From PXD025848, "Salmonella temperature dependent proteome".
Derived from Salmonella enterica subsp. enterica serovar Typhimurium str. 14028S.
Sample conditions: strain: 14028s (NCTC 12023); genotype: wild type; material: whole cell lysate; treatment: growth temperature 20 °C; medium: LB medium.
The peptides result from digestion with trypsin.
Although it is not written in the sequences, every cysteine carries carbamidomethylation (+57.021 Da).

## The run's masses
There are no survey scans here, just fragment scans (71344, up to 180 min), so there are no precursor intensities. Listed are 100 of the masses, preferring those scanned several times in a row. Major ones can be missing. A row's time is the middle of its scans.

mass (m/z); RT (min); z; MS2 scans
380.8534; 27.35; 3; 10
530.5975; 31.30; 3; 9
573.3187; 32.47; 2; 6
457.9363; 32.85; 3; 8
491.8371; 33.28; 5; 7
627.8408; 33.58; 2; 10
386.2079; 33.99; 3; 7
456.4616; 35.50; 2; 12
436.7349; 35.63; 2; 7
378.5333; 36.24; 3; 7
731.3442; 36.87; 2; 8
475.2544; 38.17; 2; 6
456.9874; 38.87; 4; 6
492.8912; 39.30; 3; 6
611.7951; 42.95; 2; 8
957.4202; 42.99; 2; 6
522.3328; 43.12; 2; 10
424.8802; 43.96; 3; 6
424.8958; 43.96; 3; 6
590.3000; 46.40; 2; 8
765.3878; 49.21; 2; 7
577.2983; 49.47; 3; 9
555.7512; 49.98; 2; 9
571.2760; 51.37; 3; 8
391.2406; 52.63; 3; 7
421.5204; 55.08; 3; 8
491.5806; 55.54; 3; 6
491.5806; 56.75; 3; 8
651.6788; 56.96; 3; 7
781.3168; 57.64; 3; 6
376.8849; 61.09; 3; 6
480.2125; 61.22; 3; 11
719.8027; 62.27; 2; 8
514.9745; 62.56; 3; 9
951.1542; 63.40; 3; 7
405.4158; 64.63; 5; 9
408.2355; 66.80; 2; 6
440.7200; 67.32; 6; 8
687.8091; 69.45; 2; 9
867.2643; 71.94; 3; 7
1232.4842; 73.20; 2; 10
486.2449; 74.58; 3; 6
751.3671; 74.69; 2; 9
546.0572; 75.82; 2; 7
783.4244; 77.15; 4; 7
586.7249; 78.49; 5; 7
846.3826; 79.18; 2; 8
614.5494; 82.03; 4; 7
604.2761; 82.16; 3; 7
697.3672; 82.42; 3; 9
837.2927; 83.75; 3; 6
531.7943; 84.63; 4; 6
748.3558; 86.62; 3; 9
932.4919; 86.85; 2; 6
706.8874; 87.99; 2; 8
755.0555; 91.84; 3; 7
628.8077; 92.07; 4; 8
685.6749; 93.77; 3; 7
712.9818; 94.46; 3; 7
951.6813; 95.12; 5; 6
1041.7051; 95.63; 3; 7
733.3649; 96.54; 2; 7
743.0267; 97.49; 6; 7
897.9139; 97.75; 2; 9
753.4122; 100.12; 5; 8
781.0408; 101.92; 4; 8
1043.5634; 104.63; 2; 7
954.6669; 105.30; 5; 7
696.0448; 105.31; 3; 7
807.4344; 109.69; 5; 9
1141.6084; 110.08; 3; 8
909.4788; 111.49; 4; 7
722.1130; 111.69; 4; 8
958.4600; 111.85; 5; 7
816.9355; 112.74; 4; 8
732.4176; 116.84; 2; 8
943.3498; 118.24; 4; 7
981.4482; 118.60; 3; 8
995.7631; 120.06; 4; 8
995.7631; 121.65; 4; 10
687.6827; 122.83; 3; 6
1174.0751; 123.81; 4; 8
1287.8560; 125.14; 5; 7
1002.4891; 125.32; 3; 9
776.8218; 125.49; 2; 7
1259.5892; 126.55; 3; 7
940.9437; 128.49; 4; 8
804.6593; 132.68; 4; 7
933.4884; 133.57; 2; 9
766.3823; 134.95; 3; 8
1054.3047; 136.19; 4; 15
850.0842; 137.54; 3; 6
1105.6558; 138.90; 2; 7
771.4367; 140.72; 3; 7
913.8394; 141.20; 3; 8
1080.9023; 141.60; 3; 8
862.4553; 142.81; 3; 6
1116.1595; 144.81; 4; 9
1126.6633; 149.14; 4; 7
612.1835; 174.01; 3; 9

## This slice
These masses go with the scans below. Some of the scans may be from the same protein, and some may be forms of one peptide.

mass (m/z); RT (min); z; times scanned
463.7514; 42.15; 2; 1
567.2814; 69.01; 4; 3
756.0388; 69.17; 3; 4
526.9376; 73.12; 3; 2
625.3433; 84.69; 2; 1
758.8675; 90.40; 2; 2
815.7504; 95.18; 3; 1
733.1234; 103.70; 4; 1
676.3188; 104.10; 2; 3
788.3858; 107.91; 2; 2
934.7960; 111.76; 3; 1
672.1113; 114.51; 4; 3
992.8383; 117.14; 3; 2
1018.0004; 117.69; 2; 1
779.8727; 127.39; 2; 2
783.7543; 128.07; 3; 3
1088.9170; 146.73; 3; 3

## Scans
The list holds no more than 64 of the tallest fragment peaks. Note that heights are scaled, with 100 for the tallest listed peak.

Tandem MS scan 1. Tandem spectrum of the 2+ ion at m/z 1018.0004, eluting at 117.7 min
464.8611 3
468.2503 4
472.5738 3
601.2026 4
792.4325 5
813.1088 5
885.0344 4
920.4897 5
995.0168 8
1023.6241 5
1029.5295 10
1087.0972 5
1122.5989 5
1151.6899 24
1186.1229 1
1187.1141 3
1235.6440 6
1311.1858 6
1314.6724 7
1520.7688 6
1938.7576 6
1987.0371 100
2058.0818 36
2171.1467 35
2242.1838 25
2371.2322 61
Fragment matches: none made
Peptide: unassigned

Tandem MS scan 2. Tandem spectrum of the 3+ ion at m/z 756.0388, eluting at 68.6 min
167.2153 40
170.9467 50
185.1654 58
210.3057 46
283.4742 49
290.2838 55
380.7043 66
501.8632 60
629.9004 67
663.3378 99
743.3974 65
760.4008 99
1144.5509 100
Fragment matches: 185.1654 a2, 380.7043 y7^2+, 663.3378 y6, 760.4008 y7
Peptide: IVEDSPKEEFFANPSSDRAK [tentative, 60%]

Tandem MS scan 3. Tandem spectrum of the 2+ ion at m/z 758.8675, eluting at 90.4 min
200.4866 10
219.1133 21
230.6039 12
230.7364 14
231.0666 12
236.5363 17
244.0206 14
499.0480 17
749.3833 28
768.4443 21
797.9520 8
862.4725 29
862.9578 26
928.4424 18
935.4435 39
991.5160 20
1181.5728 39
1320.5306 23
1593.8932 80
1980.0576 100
Fragment matches: 749.3833 y6, 935.4435 y8, 1181.5728 y10
Peptide: TAYFVDAPYQVDK [fair, 75%]

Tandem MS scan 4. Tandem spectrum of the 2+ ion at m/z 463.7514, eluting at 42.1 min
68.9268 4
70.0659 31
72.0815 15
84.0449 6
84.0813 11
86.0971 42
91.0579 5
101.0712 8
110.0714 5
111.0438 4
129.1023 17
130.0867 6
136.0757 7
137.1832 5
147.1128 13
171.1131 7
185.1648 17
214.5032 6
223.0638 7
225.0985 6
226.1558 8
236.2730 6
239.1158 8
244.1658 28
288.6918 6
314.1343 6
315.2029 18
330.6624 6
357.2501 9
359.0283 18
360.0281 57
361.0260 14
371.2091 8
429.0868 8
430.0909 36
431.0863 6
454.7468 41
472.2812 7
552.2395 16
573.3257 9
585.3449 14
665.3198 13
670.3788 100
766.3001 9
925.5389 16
Fragment matches: 70.0659 P immonium, 84.0449 Q-NH3 immonium, 84.0813 K-NH3 immonium, 86.0971 L/I immonium, 101.0712 a1, 129.1023 y1-H2O, 130.0867 y1-NH3, 147.1128 y1, 226.1558 y2-H2O, 239.1158 b3-H2O, 244.1658 y2, 314.1343 int PTD, 357.2501 y3, 371.2091 y7^2+, 454.7468 p-H2O^2+, 472.2812 y4, 552.2395 b6-H2O, 573.3257 y5, 665.3198 b7-H2O, 670.3788 y6
Peptide: QGAPTDLPK [firm, 99%]

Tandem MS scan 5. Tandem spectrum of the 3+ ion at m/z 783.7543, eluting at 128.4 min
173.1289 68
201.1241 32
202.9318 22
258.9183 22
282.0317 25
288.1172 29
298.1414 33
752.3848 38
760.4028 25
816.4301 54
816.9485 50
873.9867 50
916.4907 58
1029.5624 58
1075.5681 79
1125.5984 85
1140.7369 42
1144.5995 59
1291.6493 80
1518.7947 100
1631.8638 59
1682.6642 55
Fragment matches: 173.1289 a2, 201.1241 b2, 288.1172 int TDA, 298.1414 b3-H2O, 816.4301 y14^2+, 916.4907 y8, 1029.5624 y9, 1125.5984 y20^2+, 1144.5995 y10, 1291.6493 y11, 1518.7947 y13, 1631.8638 y14
Peptide: VTDAAFIINLFDLGGEQRLEK [good, 90%]

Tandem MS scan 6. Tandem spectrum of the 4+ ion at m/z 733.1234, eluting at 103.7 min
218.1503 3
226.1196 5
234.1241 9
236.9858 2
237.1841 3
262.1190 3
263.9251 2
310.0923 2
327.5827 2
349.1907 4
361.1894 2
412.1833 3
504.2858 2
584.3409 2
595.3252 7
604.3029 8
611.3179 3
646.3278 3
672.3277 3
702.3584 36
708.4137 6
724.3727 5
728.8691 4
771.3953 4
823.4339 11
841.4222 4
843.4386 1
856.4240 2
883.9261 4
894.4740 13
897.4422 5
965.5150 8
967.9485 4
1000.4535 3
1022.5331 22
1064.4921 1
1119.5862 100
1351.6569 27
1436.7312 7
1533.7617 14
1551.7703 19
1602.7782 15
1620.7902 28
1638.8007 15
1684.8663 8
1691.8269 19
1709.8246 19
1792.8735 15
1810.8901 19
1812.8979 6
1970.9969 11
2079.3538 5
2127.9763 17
Fragment matches: 218.1503 y2, 226.1196 int PGA, 349.1907 y3, 412.1833 int PGAAD, 584.3409 b5, 595.3252 y5, 604.3029 b17^3+, 708.4137 y6, 724.3727 y15-H2O^2+, 728.8691 p-NH3^4+, 823.4339 y7, 894.4740 y8, 897.4422 b17-NH3^2+, 965.5150 y9, 1022.5331 y10, 1119.5862 y11, 1351.6569 b12, 1533.7617 b14-H2O, 1551.7703 b14, 1620.7902 b15-H2O, 1638.8007 b15, 1691.8269 b16-H2O, 1709.8246 b16, 1792.8735 b17-H2O, 1810.8901 b17
Peptide: KLNIDAEVEHSDLSSATPGAADLFVMAK [firm, 99%]

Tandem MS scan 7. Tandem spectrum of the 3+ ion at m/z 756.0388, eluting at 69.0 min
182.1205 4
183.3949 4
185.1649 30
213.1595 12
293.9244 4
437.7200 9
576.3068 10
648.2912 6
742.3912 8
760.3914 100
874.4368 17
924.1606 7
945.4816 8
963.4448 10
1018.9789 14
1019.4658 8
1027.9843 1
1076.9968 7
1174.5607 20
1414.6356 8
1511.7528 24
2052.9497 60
Fragment matches: 185.1649 a2, 213.1595 b2, 437.7200 y8^2+, 576.3068 y5, 742.3912 y7-H2O, 760.3914 y7, 874.4368 y8, 945.4816 y9, 1076.9968 y19^2+, 1174.5607 b10
Peptide: IVEDSPKEEFFANPSSDRAK [good, 90%]

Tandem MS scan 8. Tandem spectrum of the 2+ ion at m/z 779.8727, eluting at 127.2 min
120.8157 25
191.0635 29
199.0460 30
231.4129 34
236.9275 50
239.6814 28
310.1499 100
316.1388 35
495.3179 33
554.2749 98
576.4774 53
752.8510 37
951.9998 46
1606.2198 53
Fragment matches: 310.1499 y3, 554.2749 y5
Peptide: (pyro)-QGITCYSLVPFPGH [tentative, 60%]

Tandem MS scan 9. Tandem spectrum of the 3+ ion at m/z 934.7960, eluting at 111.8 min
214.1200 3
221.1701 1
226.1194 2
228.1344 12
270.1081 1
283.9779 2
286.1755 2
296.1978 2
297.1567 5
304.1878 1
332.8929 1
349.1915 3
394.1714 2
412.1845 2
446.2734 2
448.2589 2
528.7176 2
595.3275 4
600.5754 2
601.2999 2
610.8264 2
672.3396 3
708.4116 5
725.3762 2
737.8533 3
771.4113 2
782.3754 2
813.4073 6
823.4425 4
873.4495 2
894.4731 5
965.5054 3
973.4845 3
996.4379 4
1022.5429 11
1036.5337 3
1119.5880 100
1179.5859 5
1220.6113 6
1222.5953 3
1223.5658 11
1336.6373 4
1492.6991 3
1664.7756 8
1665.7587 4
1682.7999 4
Fragment matches: 226.1194 int PGA, 228.1344 b2, 297.1567 int PGAA, 349.1915 y3, 412.1845 int PGAAD, 448.2589 y4, 595.3275 y5, 610.8264 y12^2+, 708.4116 y6, 782.3754 b15-H2O^2+, 823.4425 y7, 894.4731 y8, 965.5054 y9, 1022.5429 y10, 1119.5880 y11, 1220.6113 y12, 1223.5658 b11, 1336.6373 b12, 1492.6991 b14-H2O, 1664.7756 b16-H2O, 1665.7587 b16-NH3, 1682.7999 b16
Peptide: LNIDAEVEHSDLSSATPGAADLFVMAK as its M+1 isotope [firm, 99%]

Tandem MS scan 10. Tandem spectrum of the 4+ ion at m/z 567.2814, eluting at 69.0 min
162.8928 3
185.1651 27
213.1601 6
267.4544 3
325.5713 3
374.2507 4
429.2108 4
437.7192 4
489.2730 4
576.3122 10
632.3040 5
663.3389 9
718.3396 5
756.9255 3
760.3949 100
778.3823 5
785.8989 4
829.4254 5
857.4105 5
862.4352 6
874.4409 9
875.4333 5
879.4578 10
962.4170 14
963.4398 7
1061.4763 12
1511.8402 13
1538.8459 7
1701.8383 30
Same neutral mass as scan 7, at another charge and at about the same time. Shared peaks include that scan's b2, y5, y7, y8 and y8^2+.
Fragment matches: 185.1651 a2, 213.1601 b2, 374.2507 y3, 429.2108 y8-NH3^2+, 437.7192 y8^2+, 489.2730 y4, 576.3122 y5, 663.3389 y6, 718.3396 y19^3+, 760.3949 y7, 857.4105 y8-NH3, 874.4409 y8
Peptide: IVEDSPKEEFFANPSSDRAK [good, 90%]

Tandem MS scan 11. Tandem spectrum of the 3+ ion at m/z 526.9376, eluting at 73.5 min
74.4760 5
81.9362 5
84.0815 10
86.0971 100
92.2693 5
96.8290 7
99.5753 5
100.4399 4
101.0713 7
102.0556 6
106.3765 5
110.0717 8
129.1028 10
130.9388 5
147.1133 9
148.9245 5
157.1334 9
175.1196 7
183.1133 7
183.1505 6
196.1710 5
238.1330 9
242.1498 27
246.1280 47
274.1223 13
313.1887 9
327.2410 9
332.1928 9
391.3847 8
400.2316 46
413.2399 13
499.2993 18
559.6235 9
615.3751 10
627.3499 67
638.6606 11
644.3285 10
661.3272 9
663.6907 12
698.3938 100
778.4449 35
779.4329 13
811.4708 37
Fragment matches: none made
Peptide: no peptide assigned

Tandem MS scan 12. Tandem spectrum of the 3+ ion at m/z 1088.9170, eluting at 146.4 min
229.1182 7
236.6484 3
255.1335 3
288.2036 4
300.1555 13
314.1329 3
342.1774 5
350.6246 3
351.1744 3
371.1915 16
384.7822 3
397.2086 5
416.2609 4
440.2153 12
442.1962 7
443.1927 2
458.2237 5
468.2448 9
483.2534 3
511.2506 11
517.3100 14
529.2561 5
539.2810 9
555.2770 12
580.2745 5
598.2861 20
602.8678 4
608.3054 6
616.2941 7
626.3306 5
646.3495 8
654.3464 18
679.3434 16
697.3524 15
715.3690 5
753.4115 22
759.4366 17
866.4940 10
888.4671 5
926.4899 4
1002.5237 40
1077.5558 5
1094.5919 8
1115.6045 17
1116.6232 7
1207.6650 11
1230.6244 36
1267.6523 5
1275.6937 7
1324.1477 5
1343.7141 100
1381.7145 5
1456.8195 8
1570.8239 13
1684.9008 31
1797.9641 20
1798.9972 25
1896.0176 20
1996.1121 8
Fragment matches: 229.1182 b2, 288.2036 y2, 300.1555 b3, 314.1329 int PES, 342.1774 int INN, 371.1915 b4, 416.2609 y3, 440.2153 b5-H2O, 442.1962 int PESQ, 458.2237 b5, 511.2506 b6-H2O, 517.3100 y4, 529.2561 b6, 555.2770 int PESQL, 598.2861 b7-H2O, 616.2941 b7, 646.3495 y5, 654.3464 int PESQLV, 697.3524 b8-H2O, 715.3690 b8, 759.4366 y6, 888.4671 y7, 1002.5237 y8, 1115.6045 y9, 1230.6244 y10, 1275.6937 y22^2+, 1343.7141 y11, 1456.8195 y12, 1570.8239 y13, 1684.9008 y14, 1797.9641 y15, 1996.1121 y17
Peptide: DIAASASVPESQLVVINNIIDINELETQLR [firm, 99%]

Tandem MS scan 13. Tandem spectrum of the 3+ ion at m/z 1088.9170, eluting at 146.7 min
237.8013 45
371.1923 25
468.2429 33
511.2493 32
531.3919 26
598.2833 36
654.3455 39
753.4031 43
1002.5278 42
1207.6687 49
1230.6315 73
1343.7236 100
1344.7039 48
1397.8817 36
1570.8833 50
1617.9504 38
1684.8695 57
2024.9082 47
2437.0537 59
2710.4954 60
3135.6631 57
The same precursor as scan 12 and at about the same time. The peaks in common include scan 12's b4, y8, y10, y11 and y14.
Fragment matches: 371.1923 b4, 511.2493 b6-H2O, 598.2833 b7-H2O, 654.3455 int PESQLV, 1002.5278 y8, 1230.6315 y10, 1343.7236 y11, 1684.8695 y14
Peptide: DIAASASVPESQLVVINNIIDINELETQLR [tentative, 60%]

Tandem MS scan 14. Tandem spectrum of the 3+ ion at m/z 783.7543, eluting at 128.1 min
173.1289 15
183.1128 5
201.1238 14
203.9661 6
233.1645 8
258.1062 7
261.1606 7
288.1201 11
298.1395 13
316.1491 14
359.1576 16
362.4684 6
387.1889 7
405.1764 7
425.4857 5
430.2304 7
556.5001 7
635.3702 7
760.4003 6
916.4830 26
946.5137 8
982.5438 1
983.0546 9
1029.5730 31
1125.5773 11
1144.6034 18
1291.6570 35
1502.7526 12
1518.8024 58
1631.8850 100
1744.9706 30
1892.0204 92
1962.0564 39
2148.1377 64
Same precursor as scan 5 and at about the same time. The peaks in common include scan 5's b2, y8, y9, y10, y11, y13, y14 and y20^2+.
Fragment matches: 173.1289 a2, 183.1128 b2-H2O, 201.1238 b2, 233.1645 int FI-CO, 258.1062 int EQ, 261.1606 int FI, 288.1201 int TDA, 298.1395 b3-H2O, 316.1491 b3, 359.1576 int TDAA, 387.1889 b4, 405.1764 int DAAF, 430.2304 y7^2+, 916.4830 y8, 946.5137 y16^2+, 1029.5730 y9, 1125.5773 y20^2+, 1144.6034 y10, 1291.6570 y11, 1518.8024 y13, 1631.8850 y14, 1744.9706 y15, 1892.0204 y16
Peptide: VTDAAFIINLFDLGGEQRLEK [firm, 99%]

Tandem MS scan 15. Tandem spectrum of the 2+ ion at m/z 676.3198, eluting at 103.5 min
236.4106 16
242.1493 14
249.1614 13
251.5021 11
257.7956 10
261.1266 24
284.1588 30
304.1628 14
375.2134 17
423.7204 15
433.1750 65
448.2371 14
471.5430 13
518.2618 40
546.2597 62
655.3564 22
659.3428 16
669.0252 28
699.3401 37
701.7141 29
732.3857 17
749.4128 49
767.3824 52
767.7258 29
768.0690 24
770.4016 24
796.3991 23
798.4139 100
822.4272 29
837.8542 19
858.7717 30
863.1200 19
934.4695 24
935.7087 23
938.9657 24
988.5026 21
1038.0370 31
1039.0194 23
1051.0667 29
Fragment matches: none made
Peptide: no confident match

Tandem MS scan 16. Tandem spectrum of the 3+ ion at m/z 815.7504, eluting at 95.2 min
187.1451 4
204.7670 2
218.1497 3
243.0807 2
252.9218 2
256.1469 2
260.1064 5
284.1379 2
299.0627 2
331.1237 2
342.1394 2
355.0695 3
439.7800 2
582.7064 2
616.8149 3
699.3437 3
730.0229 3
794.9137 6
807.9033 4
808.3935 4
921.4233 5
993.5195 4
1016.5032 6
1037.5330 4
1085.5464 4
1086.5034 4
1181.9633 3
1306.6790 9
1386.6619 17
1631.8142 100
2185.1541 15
Fragment matches: none made
Peptide: unassigned

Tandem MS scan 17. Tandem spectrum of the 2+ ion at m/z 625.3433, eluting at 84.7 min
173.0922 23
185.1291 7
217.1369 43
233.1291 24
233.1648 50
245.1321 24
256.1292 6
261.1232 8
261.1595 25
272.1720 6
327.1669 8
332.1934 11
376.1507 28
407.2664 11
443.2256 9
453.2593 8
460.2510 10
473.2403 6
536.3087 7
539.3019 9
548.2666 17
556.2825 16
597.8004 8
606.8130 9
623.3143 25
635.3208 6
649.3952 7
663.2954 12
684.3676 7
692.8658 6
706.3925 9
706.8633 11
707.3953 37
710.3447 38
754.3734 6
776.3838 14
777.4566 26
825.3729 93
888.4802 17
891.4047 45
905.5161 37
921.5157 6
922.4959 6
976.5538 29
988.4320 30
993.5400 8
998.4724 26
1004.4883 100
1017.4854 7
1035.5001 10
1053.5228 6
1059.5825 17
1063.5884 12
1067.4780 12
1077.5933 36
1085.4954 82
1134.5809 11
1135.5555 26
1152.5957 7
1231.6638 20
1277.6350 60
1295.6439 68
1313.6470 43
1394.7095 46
Fragment matches: 173.0922 b2, 256.1292 b3-H2O, 327.1669 b4-H2O, 407.2664 y3, 453.2593 y7^2+, 473.2403 b5, 536.3087 y4, 539.3019 y9^2+, 649.3952 y5, 777.4566 y6, 888.4802 y7-NH3, 905.5161 y7, 976.5538 y8, 1059.5825 y9-H2O, 1077.5933 y9
Peptide: TATAQQLEFLK [firm, 99%]
Probably co-isolated: FIMDKHPEITTVPYDSYQNAK, charge 4, m/z 625.06; its peaks: 261.1595 b2, 332.1934 y3, 460.2510 y4, 623.3143 y5, 635.3208 b5, 710.3447 y6, 825.3729 y7, 998.4724 b8, 1085.4954 y9

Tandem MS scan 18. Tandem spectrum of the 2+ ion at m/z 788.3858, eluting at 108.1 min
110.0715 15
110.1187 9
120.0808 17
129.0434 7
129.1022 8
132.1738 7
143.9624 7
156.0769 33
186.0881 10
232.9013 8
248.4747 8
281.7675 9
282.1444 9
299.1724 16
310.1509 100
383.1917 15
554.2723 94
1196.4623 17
Fragment matches: 110.0715 H immonium, 120.0808 F immonium, 156.0769 y1, 186.0881 b2, 282.1444 b3-NH3, 299.1724 b3, 310.1509 y3, 383.1917 b4-NH3, 554.2723 y5
Peptide: QGITCYSLVPFPGH [good, 90%]

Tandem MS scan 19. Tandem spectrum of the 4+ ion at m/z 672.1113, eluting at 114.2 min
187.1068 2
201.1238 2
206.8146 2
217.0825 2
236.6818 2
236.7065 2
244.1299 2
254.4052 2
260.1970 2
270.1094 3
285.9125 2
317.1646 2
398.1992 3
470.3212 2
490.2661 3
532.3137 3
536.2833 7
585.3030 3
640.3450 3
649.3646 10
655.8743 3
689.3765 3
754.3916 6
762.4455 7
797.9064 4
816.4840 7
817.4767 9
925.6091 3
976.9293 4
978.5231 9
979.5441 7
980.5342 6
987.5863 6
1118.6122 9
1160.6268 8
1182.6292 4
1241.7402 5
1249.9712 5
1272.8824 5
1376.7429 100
Fragment matches: 201.1238 a2, 217.0825 int TD, 244.1299 int DK, 260.1970 y2, 270.1094 int PGD, 398.1992 int PGDK, 536.2833 b5, 640.3450 y12^2+, 649.3646 b6, 754.3916 y14^2+, 762.4455 b7, 797.9064 y15^2+, 816.4840 y8, 978.5231 b9, 979.5441 y9, 1160.6268 b11-H2O, 1376.7429 y13
Peptide: LDAHVLITDLSMPGDKYGDGITLIK [good, 90%]

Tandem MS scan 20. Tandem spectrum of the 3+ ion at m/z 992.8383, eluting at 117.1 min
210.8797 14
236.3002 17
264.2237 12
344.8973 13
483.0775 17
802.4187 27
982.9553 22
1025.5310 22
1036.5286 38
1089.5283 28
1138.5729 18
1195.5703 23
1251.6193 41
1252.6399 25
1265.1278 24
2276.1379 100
Fragment matches: 802.4187 y7, 1036.5286 y9, 1138.5729 b22^2+, 1251.6193 y12, 2276.1379 b22
Peptide: FGFPAQNIVHTESLALGSASFTPMQVAR [tentative, 60%]

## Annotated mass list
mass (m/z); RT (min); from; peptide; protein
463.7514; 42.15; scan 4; QGAPTDLPK; rcsB
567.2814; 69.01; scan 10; IVEDSPKEEFFANPSSDRAK; gltL
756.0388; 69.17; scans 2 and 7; IVEDSPKEEFFANPSSDRAK; gltL
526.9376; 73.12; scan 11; not assigned; -
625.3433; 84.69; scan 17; TATAQQLEFLK; apt
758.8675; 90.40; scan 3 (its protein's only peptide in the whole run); TAYFVDAPYQVDK (uncertain); ptrA, if the peptide is right (rests on one peptide)
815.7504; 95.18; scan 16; not assigned; -
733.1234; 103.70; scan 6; KLNIDAEVEHSDLSSATPGAADLFVMAK; Cytoplasmic protein (A0A0F6B486)
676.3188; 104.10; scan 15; not assigned; -
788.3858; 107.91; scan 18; QGITCYSLVPFPGH; apt
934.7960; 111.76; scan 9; LNIDAEVEHSDLSSATPGAADLFVMAK as its M+1 isotope; Cytoplasmic protein (A0A0F6B486)
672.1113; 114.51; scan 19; LDAHVLITDLSMPGDKYGDGITLIK; rcsB
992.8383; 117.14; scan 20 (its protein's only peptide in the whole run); FGFPAQNIVHTESLALGSASFTPMQVAR (uncertain); mrcA, if the peptide is right (rests on one peptide)
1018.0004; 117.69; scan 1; not assigned; -
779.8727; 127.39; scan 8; (pyro)-QGITCYSLVPFPGH (uncertain); apt, if the peptide is right
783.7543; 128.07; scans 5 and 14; VTDAAFIINLFDLGGEQRLEK; apt
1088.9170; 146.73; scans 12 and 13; DIAASASVPESQLVVINNIIDINELETQLR; Cytoplasmic protein (A0A0F6B486)

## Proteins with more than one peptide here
- Scans 4 and 19: 2 peptides of Transcriptional regulatory protein RcsB (rcsB, P58663). These scans cover residues 48-72 and 110-118 of its 216 residues.
- Scans 5, 14, 17 and 18: 3 peptides of Adenine phosphoribosyltransferase (apt, Q8ZRA2). These scans cover residues 2-12 and 149-183 of its 183 residues. Scan 8 may belong here too.
- Scans 6, 9 and 12: 3 peptides of Cytoplasmic protein (STM14_2888, A0A0F6B486). These scans cover residues 27-84 of its 90 residues. Scan 13 may belong here too.